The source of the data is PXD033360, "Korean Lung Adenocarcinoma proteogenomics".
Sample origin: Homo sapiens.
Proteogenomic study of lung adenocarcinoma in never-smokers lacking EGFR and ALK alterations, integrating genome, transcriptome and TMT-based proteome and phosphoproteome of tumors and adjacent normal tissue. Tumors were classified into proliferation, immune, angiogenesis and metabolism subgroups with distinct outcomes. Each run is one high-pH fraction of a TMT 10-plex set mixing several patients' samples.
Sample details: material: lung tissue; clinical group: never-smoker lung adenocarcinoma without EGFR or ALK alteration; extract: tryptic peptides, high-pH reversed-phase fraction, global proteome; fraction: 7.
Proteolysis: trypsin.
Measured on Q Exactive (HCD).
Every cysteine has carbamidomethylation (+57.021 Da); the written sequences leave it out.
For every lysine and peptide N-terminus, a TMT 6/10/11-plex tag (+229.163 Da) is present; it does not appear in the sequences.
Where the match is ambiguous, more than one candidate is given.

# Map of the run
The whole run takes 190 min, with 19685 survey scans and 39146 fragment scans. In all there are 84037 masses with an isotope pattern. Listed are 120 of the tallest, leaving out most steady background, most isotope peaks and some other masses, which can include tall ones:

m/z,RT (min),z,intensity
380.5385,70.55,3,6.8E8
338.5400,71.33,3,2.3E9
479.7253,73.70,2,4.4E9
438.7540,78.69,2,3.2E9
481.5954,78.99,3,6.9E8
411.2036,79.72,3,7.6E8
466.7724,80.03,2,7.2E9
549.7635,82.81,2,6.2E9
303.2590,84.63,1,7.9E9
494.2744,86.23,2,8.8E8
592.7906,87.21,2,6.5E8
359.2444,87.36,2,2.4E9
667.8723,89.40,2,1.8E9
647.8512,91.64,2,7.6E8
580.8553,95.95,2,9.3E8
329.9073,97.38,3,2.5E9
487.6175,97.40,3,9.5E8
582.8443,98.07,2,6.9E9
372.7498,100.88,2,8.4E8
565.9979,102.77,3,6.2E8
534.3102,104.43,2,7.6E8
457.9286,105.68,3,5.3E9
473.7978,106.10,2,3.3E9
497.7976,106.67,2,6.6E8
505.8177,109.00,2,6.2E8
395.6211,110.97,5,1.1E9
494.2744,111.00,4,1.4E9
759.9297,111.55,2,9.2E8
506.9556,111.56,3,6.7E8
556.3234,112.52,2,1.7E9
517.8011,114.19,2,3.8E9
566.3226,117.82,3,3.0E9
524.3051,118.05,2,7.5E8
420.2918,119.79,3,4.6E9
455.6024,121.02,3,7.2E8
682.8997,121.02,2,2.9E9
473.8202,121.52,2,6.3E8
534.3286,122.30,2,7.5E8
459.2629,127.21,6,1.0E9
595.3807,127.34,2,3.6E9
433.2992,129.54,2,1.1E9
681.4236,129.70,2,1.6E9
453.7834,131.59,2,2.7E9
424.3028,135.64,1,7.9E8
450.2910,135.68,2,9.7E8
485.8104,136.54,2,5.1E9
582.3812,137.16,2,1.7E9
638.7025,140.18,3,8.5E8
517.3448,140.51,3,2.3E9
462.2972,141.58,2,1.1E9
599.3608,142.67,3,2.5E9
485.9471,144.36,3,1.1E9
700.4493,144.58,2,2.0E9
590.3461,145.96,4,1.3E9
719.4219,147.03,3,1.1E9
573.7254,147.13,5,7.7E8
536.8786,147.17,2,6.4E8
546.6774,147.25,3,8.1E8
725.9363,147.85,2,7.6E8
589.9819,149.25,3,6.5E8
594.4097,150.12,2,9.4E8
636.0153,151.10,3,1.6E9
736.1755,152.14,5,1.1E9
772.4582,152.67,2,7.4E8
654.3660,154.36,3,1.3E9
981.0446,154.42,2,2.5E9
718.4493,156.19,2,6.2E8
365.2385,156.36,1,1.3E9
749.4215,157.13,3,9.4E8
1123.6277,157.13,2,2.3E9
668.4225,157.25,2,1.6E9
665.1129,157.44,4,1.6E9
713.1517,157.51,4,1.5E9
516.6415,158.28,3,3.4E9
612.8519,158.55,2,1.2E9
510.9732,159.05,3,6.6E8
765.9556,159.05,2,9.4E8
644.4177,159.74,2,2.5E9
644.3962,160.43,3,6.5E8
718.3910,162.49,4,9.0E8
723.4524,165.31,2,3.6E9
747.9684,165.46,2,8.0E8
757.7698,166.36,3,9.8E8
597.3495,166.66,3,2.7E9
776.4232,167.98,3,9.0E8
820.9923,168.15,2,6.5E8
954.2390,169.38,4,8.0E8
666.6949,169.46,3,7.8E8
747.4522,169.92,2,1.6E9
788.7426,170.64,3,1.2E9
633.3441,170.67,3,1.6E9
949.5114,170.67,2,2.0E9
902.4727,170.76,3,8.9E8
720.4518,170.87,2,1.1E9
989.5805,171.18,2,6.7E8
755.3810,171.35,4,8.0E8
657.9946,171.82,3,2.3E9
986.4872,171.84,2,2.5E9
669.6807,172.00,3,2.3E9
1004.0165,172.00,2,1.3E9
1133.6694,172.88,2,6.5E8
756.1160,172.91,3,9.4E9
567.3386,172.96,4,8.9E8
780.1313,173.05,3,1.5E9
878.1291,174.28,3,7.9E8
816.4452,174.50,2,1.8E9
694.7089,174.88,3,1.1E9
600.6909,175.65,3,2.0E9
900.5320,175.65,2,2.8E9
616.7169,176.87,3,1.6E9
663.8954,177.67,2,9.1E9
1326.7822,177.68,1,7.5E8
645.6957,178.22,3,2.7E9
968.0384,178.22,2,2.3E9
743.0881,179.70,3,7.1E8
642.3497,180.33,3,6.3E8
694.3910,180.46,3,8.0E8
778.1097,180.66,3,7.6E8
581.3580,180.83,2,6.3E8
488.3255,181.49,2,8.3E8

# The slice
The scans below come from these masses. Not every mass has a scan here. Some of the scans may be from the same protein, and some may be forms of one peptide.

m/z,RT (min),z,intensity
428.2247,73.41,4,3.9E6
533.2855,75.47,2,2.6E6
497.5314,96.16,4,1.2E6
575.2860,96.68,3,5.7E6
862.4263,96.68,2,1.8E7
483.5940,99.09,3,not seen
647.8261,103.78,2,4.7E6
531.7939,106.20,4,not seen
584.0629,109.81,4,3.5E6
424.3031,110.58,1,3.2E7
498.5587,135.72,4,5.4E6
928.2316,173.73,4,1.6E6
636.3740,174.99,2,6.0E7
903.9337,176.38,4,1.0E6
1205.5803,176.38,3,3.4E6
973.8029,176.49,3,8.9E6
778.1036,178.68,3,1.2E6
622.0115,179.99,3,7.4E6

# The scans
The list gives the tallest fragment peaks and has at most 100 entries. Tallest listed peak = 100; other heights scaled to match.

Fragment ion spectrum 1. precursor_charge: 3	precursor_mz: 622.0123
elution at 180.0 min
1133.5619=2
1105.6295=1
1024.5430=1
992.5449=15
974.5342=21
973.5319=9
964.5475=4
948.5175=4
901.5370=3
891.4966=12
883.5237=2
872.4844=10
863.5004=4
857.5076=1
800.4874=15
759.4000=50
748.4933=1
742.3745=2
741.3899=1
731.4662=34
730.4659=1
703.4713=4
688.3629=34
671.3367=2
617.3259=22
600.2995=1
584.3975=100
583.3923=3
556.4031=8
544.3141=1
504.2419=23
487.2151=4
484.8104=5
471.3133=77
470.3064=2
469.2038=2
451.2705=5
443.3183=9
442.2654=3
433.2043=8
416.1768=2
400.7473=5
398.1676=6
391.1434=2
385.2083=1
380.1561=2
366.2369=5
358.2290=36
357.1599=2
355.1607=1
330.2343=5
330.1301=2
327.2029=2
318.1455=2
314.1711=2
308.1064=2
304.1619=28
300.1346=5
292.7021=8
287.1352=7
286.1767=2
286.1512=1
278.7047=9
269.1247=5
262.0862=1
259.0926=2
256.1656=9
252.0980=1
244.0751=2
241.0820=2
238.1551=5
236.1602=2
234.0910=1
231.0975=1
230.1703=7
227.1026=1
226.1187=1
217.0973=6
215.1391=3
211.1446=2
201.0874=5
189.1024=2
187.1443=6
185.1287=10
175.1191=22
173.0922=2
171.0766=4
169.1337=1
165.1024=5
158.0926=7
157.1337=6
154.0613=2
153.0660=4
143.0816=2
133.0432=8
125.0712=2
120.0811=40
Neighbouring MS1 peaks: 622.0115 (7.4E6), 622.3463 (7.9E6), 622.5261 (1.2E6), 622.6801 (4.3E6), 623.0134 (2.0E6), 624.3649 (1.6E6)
Peptide: QLIFCTLAALAEER - firm
Interpreted peaks:
ion	m/z
b3	584.3975
b2	471.3133
y7	759.4000
immonium F	120.0811
b1	358.2290
b4	731.4662
y6	688.3629
y2	304.1619
y4	504.2419
y1	175.1191
y5	617.3259
b6-H2O	974.5342
b6	992.5449
b5	891.4966
y8	872.4844
LA internal	185.1287
LAA internal	256.1656
a2	443.3183
y9	973.5319
immonium C(cam)	133.0432
a3	556.4031
y3	433.2043
y1-NH3	158.0926
y2-NH3	287.1352
intact tag	230.1703
LA-CO internal	157.1337
TL-CO internal	187.1443
a1	330.2343
AE internal	201.0874
a5	863.5004
a4	703.4713
a6	964.5475
y4-NH3	487.2151
TL internal	215.1391
y3-NH3	416.1768
y7-NH3	742.3745
AA internal	143.0816
TLA internal	286.1767
AALA internal	327.2029
AE-CO internal	173.0922
FC internal	308.1064
CT-H2O internal	244.0751
LAE internal	314.1711
y10	1133.5619
AEE internal	330.1301
y6-NH3	671.3367
EE internal	259.0926
EE-H2O internal	241.0820
y5-NH3	600.2995
ALAE internal	385.2083
CT-CO internal	234.0910
b7	1105.6295
CT internal	262.0862
EE-CO internal	231.0975
y2-H2O	286.1512
y7-H2O	741.3899

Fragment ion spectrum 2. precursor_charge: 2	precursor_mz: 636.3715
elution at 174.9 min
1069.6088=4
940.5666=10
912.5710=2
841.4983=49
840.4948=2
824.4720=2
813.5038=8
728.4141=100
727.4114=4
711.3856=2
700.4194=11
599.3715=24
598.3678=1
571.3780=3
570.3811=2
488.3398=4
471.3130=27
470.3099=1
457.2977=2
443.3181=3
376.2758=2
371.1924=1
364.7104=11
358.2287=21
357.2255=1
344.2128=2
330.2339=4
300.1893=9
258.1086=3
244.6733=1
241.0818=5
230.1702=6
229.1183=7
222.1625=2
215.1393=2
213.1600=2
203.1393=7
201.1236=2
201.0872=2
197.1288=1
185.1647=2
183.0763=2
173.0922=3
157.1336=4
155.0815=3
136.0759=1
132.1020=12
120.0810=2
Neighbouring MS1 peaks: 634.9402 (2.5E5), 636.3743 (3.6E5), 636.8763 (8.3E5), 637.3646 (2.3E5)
Peptide: QIQELVEAI - firm
Interpreted peaks:
ion	m/z
b4	728.4141
b5	841.4983
b2	471.3130
b3	599.3715
b1	358.2287
y1	132.1020
a4	700.4194
b6	940.5666
a5	813.5038
y2	203.1393
VE internal	229.1183
intact tag	230.1702
b7	1069.6088
a1	330.2339
QE internal	258.1086
a3	571.3780
EA-CO internal	173.0922
a2	443.3181
EA-H2O internal	183.0763
LV-CO internal	185.1647
LV internal	213.1600
VE-CO internal	201.1236
b4-NH3	711.3856
b5-NH3	824.4720
EA internal	201.0872
a6	912.5710
IQE internal	371.1924

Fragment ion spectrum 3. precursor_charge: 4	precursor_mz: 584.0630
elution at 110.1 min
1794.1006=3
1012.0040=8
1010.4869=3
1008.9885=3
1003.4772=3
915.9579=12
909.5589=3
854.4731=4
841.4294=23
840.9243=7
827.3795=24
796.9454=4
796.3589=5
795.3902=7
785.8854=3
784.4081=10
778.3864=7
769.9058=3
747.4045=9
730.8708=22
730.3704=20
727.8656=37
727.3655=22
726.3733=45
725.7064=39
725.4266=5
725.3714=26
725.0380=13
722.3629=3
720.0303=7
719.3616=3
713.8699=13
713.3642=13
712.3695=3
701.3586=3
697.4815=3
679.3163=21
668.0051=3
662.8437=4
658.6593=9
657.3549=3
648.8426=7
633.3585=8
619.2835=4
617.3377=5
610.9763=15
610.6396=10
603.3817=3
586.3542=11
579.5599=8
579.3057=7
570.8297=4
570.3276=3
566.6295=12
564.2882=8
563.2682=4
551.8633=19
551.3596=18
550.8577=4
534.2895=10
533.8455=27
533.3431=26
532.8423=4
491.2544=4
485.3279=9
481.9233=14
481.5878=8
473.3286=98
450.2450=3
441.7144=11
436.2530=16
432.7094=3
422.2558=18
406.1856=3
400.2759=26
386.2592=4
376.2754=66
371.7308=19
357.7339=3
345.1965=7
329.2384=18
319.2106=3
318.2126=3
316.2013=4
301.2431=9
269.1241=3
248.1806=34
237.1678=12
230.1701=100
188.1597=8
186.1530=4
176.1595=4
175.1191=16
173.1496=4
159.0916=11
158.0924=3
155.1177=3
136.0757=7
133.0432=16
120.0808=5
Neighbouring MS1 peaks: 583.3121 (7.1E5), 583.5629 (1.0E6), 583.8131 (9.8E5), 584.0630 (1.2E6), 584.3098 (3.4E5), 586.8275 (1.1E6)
Peptide: VAWREPGRCELNCPK via the M+3 peak - firm
Interpreted peaks:
ion	m/z
intact tag	230.1701
y2	473.3286
y1	376.2754
b10-NH3++ iso1	727.8656
b2	400.2759
b12-NH3++ iso1	841.4294
y10++ iso1	730.8708
b10-NH3++	727.3655
y10++	730.3704
b4++	371.7308
b1	329.2384
immonium C(cam)	133.0432
b5++	436.2530
y2++	237.1678
b12+++	566.6295
immonium W	159.0916
b3	586.3542
a1	301.2431
y4	747.4045
y3	633.3585
b12-NH3++	840.9243
b4-NH3	725.4266
b5-NH3	854.4731
b9-NH3++	662.8437
y11-H2O++	785.8854
y14+++	668.0051

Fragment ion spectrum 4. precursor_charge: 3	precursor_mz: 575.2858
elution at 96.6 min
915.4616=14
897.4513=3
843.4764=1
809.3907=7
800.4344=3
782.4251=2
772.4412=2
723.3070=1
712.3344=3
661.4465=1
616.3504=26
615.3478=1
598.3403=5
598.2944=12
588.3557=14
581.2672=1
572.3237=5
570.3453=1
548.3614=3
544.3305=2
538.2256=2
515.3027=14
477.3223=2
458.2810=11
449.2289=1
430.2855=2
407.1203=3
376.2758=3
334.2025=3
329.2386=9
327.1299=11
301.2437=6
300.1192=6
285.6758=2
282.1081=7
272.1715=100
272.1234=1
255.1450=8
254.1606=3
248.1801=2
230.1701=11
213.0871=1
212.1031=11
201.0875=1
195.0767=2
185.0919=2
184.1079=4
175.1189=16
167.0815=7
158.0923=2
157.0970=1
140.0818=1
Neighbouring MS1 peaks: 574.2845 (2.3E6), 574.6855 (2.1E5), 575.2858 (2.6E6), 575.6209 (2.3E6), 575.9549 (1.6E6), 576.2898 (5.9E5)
Peptide: VEGTPSDPNPNDPR - firm
Interpreted peaks:
ion	m/z
y2	272.1715
b4	616.3504
y1	175.1189
b3	515.3027
b7	915.4616
a4	588.3557
y5	598.2944
intact tag	230.1701
DPN internal	327.1299
PN internal	212.1031
b2	458.2810
b1	329.2386
y2-NH3	255.1450
y7	809.3907
PS-H2O internal	167.0815
PSD-H2O internal	282.1081
a1	301.2437
PSD internal	300.1192
b4-H2O	598.3403
PN-CO internal	184.1079
y2-H2O	254.1606
y6	712.3344
b6	800.4344
b7-H2O	897.4513
PS internal	185.0919
y1-NH3	158.0923
PNPND internal	538.2256
b6-H2O	782.4251
a2	430.2855
a6	772.4412
DP internal	213.0871
PS-CO internal	157.0970
y5-NH3	581.2672

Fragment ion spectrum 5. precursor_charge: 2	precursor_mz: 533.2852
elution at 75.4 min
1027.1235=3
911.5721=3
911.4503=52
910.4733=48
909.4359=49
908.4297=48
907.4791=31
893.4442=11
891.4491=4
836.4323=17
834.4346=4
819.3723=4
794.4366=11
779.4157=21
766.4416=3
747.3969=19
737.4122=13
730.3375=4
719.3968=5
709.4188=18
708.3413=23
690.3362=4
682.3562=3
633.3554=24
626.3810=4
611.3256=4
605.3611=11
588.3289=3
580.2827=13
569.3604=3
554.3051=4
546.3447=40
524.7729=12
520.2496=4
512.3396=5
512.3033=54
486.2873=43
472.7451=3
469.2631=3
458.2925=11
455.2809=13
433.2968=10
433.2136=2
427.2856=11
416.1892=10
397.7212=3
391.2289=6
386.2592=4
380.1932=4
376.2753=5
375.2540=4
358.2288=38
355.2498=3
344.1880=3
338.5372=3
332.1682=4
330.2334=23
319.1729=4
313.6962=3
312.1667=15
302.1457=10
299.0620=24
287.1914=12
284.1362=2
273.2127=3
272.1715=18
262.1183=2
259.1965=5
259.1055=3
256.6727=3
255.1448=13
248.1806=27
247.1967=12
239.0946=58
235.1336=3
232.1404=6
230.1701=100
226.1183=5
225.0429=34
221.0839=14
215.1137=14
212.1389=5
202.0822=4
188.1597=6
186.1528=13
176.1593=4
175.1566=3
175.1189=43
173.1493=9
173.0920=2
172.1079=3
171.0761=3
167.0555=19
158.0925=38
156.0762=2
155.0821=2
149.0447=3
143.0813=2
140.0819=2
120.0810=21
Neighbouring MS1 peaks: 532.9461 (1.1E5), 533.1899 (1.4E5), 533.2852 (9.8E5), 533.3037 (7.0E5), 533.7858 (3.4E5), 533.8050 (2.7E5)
Peptide: QQFNSGR - firm
Interpreted peaks:
ion	m/z
intact tag	230.1701
y1	175.1189
b2	486.2873
b1	358.2288
y1-NH3	158.0925
b3	633.3554
y6	708.3413
a1	330.2334
immonium F	120.0810
b4	747.3969
y2-NH3	215.1137
y5	580.2827
precursor-NH3++	524.7729
a2	458.2925
a3	605.3611
y3-NH3	302.1457
y4-NH3	416.1892
y2	232.1404
b6	891.4491
y3	319.1729
b5	834.4346
y6-H2O	690.3362
b2-NH3	469.2631
NSG internal	259.1055
y4	433.2136

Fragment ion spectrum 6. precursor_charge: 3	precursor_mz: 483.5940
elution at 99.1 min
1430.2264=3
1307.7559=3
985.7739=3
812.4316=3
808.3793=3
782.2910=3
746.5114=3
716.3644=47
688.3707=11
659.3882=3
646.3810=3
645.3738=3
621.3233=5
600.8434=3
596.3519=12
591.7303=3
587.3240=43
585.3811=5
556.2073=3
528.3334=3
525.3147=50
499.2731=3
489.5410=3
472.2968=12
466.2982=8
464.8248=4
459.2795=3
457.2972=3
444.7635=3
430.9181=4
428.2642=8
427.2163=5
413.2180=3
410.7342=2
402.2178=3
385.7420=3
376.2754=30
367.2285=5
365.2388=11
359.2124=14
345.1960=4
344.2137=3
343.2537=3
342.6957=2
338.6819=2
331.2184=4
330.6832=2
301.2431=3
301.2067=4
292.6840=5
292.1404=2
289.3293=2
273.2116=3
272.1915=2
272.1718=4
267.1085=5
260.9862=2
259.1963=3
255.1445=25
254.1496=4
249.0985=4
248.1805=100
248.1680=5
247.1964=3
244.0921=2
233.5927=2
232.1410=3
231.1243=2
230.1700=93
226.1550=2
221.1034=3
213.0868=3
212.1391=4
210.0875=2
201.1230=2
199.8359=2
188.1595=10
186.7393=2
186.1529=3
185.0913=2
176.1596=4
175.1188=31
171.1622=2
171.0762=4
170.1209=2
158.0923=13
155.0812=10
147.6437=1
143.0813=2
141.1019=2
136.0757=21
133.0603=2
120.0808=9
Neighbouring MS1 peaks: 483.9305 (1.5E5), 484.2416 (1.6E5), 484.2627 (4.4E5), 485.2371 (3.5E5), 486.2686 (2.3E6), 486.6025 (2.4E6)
Peptide: EIDEHAPGVPR - firm
Interpreted peaks:
ion	m/z
intact tag	230.1700
y5	525.3147
b4	716.3644
b3	587.3240
y1	175.1188
y2-NH3	255.1445
b1	359.2124
y1-NH3	158.0923
y6	596.3519
b2	472.2968
a4	688.3707
y4	428.2642
b5++	427.2163
a1	331.2184
y2	272.1718
PGV internal	254.1496

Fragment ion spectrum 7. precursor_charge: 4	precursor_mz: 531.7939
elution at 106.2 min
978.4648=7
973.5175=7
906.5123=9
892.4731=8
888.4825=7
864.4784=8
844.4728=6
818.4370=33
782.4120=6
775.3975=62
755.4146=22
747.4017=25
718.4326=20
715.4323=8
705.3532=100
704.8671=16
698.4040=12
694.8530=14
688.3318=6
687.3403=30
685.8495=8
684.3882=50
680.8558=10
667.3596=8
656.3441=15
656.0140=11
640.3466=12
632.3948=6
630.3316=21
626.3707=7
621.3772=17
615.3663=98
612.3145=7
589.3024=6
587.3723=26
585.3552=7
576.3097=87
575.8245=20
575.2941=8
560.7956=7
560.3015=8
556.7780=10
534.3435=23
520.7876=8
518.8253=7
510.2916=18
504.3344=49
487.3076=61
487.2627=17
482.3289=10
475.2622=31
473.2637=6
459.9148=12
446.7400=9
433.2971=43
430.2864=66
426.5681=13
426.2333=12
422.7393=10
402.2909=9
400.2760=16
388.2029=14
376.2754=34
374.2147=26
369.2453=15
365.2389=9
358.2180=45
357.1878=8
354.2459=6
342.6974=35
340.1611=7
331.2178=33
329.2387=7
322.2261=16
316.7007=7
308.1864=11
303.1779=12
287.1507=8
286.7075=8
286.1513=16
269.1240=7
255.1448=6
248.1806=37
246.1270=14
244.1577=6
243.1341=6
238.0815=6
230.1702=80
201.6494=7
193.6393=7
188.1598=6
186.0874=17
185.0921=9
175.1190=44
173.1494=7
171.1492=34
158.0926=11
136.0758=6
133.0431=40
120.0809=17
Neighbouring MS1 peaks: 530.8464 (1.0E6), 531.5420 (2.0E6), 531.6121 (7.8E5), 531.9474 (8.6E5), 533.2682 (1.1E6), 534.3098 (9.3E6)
Peptide: RLTDEEFREPSTGK via the M+1 peak - firm
Interpreted peaks:
ion	m/z
intact tag	230.1702
b4++	358.2180
y2	433.2971
y1	376.2754
y3	534.3435
b8-NH3++	630.3316
y5	718.4326
y8++	575.8245
b6++	487.2627
immonium F	120.0809
y4	621.3772
y10++	704.8671
b9-NH3++	694.8530
b8+++ iso1	426.5681
b8+++	426.2333
y9++	640.3466
b4-NH3	698.4040
b5++	422.7393
b2-NH3	482.3289
b4	715.4323
b7++	560.7956
b6	973.5175
b1++	193.6393
b5	844.4728

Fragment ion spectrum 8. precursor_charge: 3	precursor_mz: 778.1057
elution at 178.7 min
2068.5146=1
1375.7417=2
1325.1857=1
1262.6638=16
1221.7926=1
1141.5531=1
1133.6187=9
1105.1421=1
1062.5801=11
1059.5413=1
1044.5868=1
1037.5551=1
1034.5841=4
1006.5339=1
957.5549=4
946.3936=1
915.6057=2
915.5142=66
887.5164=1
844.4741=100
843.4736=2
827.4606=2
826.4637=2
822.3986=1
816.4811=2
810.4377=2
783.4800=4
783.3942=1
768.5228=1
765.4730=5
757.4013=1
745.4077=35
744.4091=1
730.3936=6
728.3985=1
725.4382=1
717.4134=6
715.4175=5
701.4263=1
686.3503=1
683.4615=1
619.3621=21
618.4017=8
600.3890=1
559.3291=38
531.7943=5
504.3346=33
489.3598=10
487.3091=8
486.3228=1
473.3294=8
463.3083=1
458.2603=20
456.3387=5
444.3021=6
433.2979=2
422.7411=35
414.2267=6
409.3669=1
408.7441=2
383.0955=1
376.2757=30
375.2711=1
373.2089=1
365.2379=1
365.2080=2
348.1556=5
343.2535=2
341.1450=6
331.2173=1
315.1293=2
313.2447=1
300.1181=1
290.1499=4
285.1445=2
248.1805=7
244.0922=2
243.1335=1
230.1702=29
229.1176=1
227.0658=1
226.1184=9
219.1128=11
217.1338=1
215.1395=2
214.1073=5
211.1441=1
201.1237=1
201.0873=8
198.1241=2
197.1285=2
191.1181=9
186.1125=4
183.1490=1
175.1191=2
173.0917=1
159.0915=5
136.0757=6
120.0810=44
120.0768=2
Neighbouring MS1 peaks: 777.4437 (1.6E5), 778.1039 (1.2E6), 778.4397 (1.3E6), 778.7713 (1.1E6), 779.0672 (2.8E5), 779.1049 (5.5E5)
Peptide: TIDWVAFAEIIPQN(+0.98)QK - firm
Interpreted peaks:
ion	m/z
b5	844.4741
b6	915.5142
immonium F	120.0810
b3	559.3291
b4	745.4077
y5++	422.7411
y2	504.3346
y1	376.2757
intact tag	230.1702
y3	619.3621
b9	1262.6638
b7	1062.5801
AF internal	219.1128
b8	1133.6187
PQ internal	226.1184
AF-CO internal	191.1181
AE internal	201.0873
y2-NH3	487.3091
y4-NH3	730.3936
PQN(+0.98) internal	341.1450
b2	444.3021
y5-NH3++	414.2267
a4	717.4134
FAE internal	348.1556
immonium W	159.0915
y6	957.5549
a7	1034.5841
AFA internal	290.1499
PQ-CO internal	198.1241
b5-H2O iso1	827.4606
b5-H2O	826.4637
EI-CO internal	215.1395
QN(+0.98) internal	244.0922
b10	1375.7417
a5	816.4811
ID internal	229.1176
y2-H2O	486.3228
a6	887.5164
IP-CO internal	183.1490
ID-CO internal	201.1237
b1	331.2173
EI internal	243.1335
IP internal	211.1441
AE-CO internal	173.0917

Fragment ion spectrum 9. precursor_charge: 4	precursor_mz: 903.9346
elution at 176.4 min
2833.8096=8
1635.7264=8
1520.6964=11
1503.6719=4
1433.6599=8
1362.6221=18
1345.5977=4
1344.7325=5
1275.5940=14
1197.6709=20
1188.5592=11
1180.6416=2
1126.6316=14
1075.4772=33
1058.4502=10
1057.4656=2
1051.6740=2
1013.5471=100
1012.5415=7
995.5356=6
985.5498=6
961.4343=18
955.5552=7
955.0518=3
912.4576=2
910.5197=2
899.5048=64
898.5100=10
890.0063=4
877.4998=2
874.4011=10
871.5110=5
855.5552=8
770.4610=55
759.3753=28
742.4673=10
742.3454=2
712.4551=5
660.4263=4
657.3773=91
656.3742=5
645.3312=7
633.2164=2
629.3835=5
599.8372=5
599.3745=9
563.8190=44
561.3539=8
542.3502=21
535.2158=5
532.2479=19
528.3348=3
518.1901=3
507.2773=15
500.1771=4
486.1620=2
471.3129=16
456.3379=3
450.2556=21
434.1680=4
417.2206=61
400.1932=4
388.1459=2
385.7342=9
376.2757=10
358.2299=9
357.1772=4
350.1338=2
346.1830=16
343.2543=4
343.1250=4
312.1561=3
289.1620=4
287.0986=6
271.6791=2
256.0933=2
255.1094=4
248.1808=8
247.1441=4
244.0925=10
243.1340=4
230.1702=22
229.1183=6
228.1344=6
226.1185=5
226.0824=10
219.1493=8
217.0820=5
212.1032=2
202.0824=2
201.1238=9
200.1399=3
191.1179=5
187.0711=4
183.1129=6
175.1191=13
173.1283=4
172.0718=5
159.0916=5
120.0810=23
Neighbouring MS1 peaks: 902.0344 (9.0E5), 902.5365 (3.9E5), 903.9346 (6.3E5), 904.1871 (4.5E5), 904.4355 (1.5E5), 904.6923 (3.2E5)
Peptide: QLADLENLAFVTDGNFDSASSLNSDNLDAGNR - firm
Interpreted peaks:
ion	m/z
b7	1013.5471
b4	657.3773
b6	899.5048
y4	417.2206
b5	770.4610
y10	1075.4772
y7	759.3753
immonium F	120.0810
intact tag	230.1702
b3	542.3502
b9	1197.6709
y5	532.2479
y9	961.4343
y13	1362.6221
y3	346.1830
b2	471.3129
y12	1275.5940
b8	1126.6316
y1	175.1191
y15	1520.6964
y11	1188.5592
y8	874.4011
a5	742.4673
EN internal	244.0925
y10-NH3	1058.4502
EN-H2O internal	226.0824
b1	358.2299
VT internal	201.1238
y16	1635.7264
y14	1433.6599
FV-CO internal	219.1493
y6	645.3312
NL internal	228.1344
b7-H2O	995.5356
a7	985.5498
VT-H2O internal	183.1129
DL internal	229.1183
DGN internal	287.0986
TD internal	217.0820
GN internal	172.0718
b10	1344.7325
a6	871.5110
a4	629.3835
DGNF internal	434.1680
LEN internal	357.1772
y15-NH3	1503.6719
LE internal	243.1340
AD internal	187.0711
VT-CO internal	173.1283
FV internal	247.1441
y13-NH3	1345.5977
y2	289.1620
y4-NH3	400.1932
NL-CO internal	200.1399
NS internal	202.0824
b9-NH3	1180.6416
y7-NH3	742.3454
y10-H2O	1057.4656
FDS internal	350.1338
TDGN internal	388.1459

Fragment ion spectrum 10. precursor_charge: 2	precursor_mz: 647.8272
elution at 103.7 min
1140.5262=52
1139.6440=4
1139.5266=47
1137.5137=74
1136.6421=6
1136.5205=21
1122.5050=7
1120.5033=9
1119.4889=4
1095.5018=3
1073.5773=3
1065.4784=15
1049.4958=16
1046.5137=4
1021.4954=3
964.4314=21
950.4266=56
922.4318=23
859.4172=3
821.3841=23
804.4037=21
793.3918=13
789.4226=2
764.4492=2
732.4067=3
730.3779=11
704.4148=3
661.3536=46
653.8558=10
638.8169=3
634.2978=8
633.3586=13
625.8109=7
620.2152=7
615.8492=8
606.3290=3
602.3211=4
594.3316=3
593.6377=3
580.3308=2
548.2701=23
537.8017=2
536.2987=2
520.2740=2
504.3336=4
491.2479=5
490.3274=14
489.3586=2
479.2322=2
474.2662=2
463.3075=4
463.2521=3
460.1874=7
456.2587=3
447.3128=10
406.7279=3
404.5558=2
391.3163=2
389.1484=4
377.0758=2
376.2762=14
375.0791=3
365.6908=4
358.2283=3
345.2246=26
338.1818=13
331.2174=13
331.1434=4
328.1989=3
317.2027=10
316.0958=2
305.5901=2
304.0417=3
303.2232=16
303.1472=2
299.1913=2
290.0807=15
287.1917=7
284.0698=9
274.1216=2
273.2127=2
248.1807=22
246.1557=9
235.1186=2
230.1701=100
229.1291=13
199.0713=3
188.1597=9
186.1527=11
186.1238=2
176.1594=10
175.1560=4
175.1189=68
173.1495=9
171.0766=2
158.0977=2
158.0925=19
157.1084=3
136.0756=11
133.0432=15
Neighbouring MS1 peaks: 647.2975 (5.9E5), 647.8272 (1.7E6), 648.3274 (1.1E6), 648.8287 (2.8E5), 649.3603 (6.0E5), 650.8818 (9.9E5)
Peptide: TCGLCEVAR - firm
Interpreted peaks:
ion	m/z
intact tag	230.1701
y1	175.1189
b6	950.4266
b4	661.3536
y3	345.2246
b5	821.3841
a6	922.4318
b3	548.2701
y8	964.4314
y7	804.4037
y1-NH3	158.0925
a1	303.2232
b7	1049.4958
immonium C(cam)	133.0432
y2-NH3	229.1291
b1	331.2174
a5	793.3918
a4	633.3586
y2	246.1557
y5	634.2978
GLCE internal	460.1874
b2	491.2479
CGL internal	331.1434
CEV internal	389.1484
precursor-H2O++	638.8169
a2	463.2521
y4-H2O	456.2587
y1-H2O	157.1084
a7	1021.4954
y3-NH3	328.1989
y4	474.2662
a3	520.2740

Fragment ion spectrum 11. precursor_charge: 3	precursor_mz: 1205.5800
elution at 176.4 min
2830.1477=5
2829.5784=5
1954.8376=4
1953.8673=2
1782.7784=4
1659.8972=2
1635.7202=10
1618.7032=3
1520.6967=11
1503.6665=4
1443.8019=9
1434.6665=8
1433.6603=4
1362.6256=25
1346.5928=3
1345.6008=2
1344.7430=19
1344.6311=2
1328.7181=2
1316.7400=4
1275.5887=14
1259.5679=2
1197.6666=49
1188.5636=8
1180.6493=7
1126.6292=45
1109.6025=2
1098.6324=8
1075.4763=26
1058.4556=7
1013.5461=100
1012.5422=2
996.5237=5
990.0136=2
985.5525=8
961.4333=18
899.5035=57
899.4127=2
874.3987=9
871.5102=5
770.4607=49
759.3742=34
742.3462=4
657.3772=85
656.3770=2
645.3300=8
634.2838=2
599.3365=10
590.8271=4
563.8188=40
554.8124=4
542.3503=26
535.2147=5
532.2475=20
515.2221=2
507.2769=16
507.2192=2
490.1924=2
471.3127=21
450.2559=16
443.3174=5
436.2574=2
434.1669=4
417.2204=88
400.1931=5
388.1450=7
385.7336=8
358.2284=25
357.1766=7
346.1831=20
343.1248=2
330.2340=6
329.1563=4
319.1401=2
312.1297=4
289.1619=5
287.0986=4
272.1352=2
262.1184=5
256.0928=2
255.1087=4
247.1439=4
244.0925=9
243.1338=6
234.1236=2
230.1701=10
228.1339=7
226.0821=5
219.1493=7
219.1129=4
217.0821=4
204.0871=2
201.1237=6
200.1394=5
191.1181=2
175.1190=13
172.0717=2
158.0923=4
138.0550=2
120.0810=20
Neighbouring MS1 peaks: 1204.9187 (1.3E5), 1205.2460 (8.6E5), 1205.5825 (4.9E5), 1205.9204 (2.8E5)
Peptide: QLADLENLAFVTDGNFDSASSLNSDNLDAGNR via the M+2 peak - fair; QLADLENLAFVTDGN(+0.98)FDSASSLNSDNLDAGNR via the M+1 peak - speculative
Interpreted peaks (first sequence):
ion	m/z
b7	1013.5461
y4	417.2204
b4	657.3772
b6	899.5035
b9	1197.6666
b5	770.4607
b8	1126.6292
y7	759.3742
y10	1075.4763
b3	542.3503
y13	1362.6256
b1	358.2284
b2	471.3127
immonium F	120.0810
y3	346.1831
y5	532.2475
b10	1344.7430
y9	961.4333
y12	1275.5887
y1	175.1190
y15	1520.6967
intact tag	230.1701
y16	1635.7202
y8	874.3987
EN internal	244.0925
b11	1443.8019
y11	1188.5636
a8	1098.6324
y6	645.3300
a7	985.5525
y14 iso1	1434.6665
TDGN internal	388.1450
NL internal	228.1339
y10-NH3	1058.4556
FV-CO internal	219.1493
b9-NH3	1180.6493
LEN internal	357.1766
VT internal	201.1237
a1	330.2340
LE internal	243.1338
a6	871.5102
NL-CO internal	200.1394
b7-NH3	996.5237
y4-NH3	400.1931
a2	443.3174
EN-H2O internal	226.0821
y2	289.1619
NF internal	262.1184
a10	1316.7400
y7-NH3	742.3462
DGNF internal	434.1669
TD internal	217.0821
y14	1433.6603
y3-NH3	329.1563
DGN internal	287.0986
y1-NH3	158.0923
AF internal	219.1129
FV internal	247.1439
y15-NH3	1503.6665
y17	1782.7784
y16-NH3	1618.7032
y13-NH3 iso1	1346.5928
y13-NH3	1345.6008
y5-NH3	515.2221
AF-CO internal	191.1181
b8-NH3	1109.6025
y19	1953.8673
y2-NH3	272.1352
NF-CO internal	234.1236
GN internal	172.0717
GNF internal	319.1401

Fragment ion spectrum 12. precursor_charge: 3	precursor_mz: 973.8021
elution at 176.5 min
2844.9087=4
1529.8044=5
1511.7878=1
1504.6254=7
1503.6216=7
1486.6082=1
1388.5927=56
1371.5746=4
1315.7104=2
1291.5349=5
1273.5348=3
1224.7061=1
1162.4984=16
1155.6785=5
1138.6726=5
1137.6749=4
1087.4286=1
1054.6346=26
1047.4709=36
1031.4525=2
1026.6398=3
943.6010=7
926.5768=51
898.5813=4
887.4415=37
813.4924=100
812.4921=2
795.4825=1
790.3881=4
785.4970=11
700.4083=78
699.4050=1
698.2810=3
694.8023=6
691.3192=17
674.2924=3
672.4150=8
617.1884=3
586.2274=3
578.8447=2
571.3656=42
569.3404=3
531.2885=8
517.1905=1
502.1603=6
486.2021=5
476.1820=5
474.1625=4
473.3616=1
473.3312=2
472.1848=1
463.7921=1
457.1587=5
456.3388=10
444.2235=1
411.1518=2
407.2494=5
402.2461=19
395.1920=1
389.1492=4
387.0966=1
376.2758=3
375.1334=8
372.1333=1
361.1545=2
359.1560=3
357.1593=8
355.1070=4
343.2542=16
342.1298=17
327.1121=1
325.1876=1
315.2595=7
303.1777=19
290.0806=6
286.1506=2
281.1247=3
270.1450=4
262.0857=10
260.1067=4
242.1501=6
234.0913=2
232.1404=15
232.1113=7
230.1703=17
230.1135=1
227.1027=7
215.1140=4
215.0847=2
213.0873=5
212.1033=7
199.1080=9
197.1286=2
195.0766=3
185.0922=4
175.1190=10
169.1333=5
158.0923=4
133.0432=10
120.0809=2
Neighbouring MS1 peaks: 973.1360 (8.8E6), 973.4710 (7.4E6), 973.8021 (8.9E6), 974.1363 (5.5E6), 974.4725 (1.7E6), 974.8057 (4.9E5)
Peptide: ILDELLQTCVDPEDCPVCEVAGR via the M+2 peak - firm
Interpreted peaks:
ion	m/z
b5	813.4924
b4	700.4083
y12	1388.5927
b6	926.5768
b3	571.3656
y8	887.4415
y9	1047.4709
b7	1054.6346
y3	303.1777
y4	402.2461
DPE internal	342.1298
y6	691.3192
intact tag	230.1703
y10	1162.4984
b1	343.2542
y2	232.1404
a5	785.4970
b2	456.3388
TC internal	262.0857
immonium C(cam)	133.0432
y1	175.1190
PE-CO internal	199.1080
CPV internal	357.1593
a4	672.4150
CVD internal	375.1334
y5	531.2885
CV-CO internal	232.1113
QT-H2O internal	212.1033
PE internal	227.1027
a1	315.2595
y13 iso1	1504.6254
y13	1503.6216
PEDC internal	502.1603
CE internal	290.0806
y12++	694.8023
LQ internal	242.1501
DP internal	213.0873
b11	1529.8044
PV-CO internal	169.1333
y11	1291.5349
PVCE internal	486.2021
b8	1155.6785
TCVD internal	476.1820
b8-H2O iso1	1138.6726
DPED internal	457.1587
DP-CO internal	185.0922
CV internal	260.1067
y1-NH3	158.0923
a6	898.5813
VCE internal	389.1492
b8-H2O	1137.6749
y2-NH3	215.1140
y12-NH3	1371.5746
y7	790.3881
PEDCPV internal	698.2810
y11-H2O	1273.5348
a7	1026.6398
y6-NH3	674.2924
PV internal	197.1286
y3-NH3	286.1506
TC-CO internal	234.0913
b9	1315.7104
TCV internal	361.1545
b11-H2O	1511.7878
CPVC internal	517.1905
CVDP internal	472.1848
y8++	444.2235
QT internal	230.1135
b5-H2O	795.4825

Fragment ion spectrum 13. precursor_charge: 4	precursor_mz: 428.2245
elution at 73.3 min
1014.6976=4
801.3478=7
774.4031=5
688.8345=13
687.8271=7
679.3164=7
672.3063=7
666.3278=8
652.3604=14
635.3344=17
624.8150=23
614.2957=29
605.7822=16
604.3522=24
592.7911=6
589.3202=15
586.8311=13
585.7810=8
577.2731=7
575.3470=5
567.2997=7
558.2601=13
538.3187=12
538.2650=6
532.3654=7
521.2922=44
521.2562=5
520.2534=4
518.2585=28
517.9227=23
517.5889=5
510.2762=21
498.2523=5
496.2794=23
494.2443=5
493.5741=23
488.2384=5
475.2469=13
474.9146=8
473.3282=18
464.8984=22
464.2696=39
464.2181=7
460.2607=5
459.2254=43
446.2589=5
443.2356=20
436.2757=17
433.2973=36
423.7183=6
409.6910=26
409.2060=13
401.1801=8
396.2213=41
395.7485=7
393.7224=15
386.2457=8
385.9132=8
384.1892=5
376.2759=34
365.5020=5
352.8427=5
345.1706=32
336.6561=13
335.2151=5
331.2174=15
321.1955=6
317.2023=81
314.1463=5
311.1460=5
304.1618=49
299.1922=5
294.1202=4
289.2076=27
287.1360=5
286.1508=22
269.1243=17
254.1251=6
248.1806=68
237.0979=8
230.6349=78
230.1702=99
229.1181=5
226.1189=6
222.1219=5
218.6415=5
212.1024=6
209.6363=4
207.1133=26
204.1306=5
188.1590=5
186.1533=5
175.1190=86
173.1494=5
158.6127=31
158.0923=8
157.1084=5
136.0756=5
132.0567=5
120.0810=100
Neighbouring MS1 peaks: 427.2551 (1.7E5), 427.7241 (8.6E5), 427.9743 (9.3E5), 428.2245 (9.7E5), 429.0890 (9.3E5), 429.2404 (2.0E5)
Peptide: SFGNRVENDRER via the M+2 peak - firm
Interpreted peaks:
ion	m/z
immonium F	120.0810
intact tag	230.1702
y1	175.1190
b1	317.2023
y3++	230.6349
y2	304.1618
b3	521.2922
y7++	459.2254
b5++	396.2213
b2	464.2696
y5++	345.1706
y10-NH3++	614.2957
a1	289.2076
y6++	409.6910
b9++	624.8150
y2-H2O	286.1508
b7++	510.2762
y3-NH3	443.2356
a2	436.2757
b4	635.3344
y5-NH3++	336.6561
y4-NH3	558.2601
y6-NH3++	401.1801
y1-NH3	158.0923
y9-NH3++	585.7810
y6-NH3	801.3478
b8++	567.2997
y5-NH3	672.3063
y11-NH3++	687.8271
y1-H2O	157.1084
b5-NH3	774.4031
y3	460.2607
y3-NH3++	222.1219
b2-H2O	446.2589
y2-NH3	287.1360
VE internal	229.1181

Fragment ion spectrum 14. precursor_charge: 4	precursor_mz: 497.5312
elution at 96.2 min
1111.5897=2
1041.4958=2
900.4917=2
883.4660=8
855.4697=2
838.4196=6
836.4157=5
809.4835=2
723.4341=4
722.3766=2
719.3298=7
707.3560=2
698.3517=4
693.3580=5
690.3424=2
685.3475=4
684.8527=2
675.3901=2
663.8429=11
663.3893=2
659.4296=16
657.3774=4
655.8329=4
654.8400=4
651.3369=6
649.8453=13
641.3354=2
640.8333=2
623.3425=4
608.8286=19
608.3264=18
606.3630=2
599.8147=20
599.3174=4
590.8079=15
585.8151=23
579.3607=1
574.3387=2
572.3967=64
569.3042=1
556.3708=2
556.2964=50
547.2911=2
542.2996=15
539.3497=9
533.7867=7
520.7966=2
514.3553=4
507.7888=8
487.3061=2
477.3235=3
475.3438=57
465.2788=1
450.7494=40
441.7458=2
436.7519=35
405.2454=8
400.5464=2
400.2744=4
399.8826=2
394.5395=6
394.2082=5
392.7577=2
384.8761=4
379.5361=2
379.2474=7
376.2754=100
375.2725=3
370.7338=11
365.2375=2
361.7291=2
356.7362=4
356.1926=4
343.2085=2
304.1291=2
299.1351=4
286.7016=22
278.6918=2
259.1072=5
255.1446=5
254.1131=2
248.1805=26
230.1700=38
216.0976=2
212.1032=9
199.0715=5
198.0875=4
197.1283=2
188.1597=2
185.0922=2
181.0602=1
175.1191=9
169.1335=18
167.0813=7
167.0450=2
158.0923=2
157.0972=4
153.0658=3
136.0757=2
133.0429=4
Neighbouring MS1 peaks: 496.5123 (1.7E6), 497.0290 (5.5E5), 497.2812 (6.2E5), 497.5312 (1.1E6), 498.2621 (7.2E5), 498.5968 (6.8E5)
Peptide: GLRPSCPNSQSPVK via the M+2 peak - firm
Interpreted peaks:
ion	m/z
y1	376.2754
y3	572.3967
y2	475.3438
b8++	556.2964
b6++	450.7494
intact tag	230.1700
y3++	286.7016
b9++	599.8147
PV-CO internal	169.1335
y4	659.4296
b9-H2O++	590.8079
b5++	370.7338
b10++	663.8429
b3-NH3	539.3497
PN internal	212.1032
b6-NH3	883.4660
PS-H2O internal	167.0813
b10-H2O++	654.8400
b5-NH3	723.4341
immonium C(cam)	133.0429
PS-CO internal	157.0972
b2	400.2744
SQ-H2O internal	198.0875
b11-H2O++	698.3517
PNS internal	299.1351
b5-H2O++	361.7291
PS internal	185.0922
b3	556.3708
b3++	278.6918
SQ internal	216.0976
b8-H2O++	547.2911
b6	900.4917
PV internal	197.1283
b11++	707.3560
b6-H2O++	441.7458
b8	1111.5897

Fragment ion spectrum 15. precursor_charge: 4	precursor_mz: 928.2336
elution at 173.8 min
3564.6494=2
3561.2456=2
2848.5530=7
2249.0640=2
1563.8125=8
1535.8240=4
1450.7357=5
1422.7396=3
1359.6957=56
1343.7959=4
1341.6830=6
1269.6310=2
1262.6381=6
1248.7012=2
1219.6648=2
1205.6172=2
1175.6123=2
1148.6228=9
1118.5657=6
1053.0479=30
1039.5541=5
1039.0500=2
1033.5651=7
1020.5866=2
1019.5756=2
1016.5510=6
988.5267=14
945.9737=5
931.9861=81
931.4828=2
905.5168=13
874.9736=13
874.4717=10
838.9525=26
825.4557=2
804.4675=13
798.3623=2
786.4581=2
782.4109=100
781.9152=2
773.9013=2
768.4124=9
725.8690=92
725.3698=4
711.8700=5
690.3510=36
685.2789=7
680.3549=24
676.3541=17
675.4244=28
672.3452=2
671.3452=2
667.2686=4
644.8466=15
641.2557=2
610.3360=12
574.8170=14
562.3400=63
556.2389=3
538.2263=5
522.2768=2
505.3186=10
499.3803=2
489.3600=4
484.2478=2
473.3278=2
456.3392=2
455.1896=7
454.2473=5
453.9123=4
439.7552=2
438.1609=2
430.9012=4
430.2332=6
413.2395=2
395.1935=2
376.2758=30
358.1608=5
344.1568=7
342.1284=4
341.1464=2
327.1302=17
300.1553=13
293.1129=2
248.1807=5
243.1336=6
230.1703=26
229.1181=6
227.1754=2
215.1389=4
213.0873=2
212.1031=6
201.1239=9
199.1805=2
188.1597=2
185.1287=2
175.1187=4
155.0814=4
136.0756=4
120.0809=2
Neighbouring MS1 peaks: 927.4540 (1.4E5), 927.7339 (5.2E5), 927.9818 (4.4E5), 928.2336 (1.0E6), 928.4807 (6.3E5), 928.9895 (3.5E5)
Peptide: RYQQTLEACALLADLEMLPGGDQTEIGEK via the M+2 peak - firm
Interpreted peaks:
ion	m/z
b11++	782.4109
b10++	725.8690
b14++	931.9861
y3	562.3400
y11	1359.6957
b9++	690.3510
y1	376.2758
b16++	1053.0479
y4	675.4244
b12++	838.9525
intact tag	230.1703
y11++	680.3549
PGGD internal	327.1302
b7++	574.8170
b15++	988.5267
y6	905.5168
b13++ iso1	874.9736
LAD internal	300.1553
y5	804.4675
b8++	610.3360
b13++	874.4717
y2	505.3186
b7	1148.6228
DL-CO internal	201.1239
b11	1563.8125
PGGDQ internal	455.1896
y7	1033.5651
b17++	1118.5657
PGG internal	212.1031
y10	1262.6381
LE internal	243.1336
y7-NH3	1016.5510
y11-H2O	1341.6830
DL internal	229.1181
DLE internal	358.1608
b10	1450.7357
immonium Y	136.0756
TL internal	215.1389
a11	1535.8240
PG internal	155.0814
a10	1422.7396
PGGDQT internal	556.2389
y9	1205.6172
b8	1219.6648
y5-H2O	786.4581
y11-H2O++	671.3452
LLAD internal	413.2395
b11-NH3++	773.9013
b6 iso1	1020.5866
LL-CO internal	199.1805
AL internal	185.1287
b6	1019.5756
LL internal	227.1754

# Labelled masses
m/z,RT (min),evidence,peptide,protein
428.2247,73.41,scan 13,SFGNRVENDRER via the M+2 peak,SCAF4
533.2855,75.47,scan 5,QQFNSGR,SCAF4
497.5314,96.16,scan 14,GLRPSCPNSQSPVK via the M+2 peak,VWF
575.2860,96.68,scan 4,VEGTPSDPNPNDPR,GMPPA
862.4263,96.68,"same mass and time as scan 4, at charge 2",VEGTPSDPNPNDPR,GMPPA
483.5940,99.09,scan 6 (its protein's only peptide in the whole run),EIDEHAPGVPR,RAB40C (rests on one peptide)
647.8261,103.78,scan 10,TCGLCEVAR,VWF
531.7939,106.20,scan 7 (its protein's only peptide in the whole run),RLTDEEFREPSTGK via the M+1 peak,TRPV4 (rests on one peptide)
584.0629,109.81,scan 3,VAWREPGRCELNCPK via the M+3 peak,VWF
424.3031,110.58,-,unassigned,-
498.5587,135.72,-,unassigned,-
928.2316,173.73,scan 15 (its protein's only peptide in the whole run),RYQQTLEACALLADLEMLPGGDQTEIGEK via the M+2 peak,ABCC3 (rests on one peptide)
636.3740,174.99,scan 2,QIQELVEAI,PSMC3
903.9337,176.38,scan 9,QLADLENLAFVTDGNFDSASSLNSDNLDAGNR,TRMT1L
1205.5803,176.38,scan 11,QLADLENLAFVTDGNFDSASSLNSDNLDAGNR via the M+2 peak (uncertain),TRMT1L
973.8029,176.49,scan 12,ILDELLQTCVDPEDCPVCEVAGR via the M+2 peak,VWF
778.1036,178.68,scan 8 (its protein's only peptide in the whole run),TIDWVAFAEIIPQN(+0.98)QK,ATP5PD (rests on one peptide)
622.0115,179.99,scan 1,QLIFCTLAALAEER,TRMT1L

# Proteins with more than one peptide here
- Scans 1, 9 and 11: 2 peptides of tRNA (guanine(27)-N(2))-dimethyltransferase (TRMT1L, Q7Z2T5). These scans cover residues 87-118 and 261-274 of its 733 residues.
- Scans 3, 10, 12 and 14: 4 peptides of von Willebrand factor (VWF, P04275). These scans cover residues 640-654, 1182-1204, 1922-1935 and 2303-2311 of its 2813 residues.
- Scans 5 and 13: 2 peptides of SR-related and CTD-associated factor 4 (SCAF4, O95104). These scans cover residues 989-995 and 1004-1015 of its 1147 residues.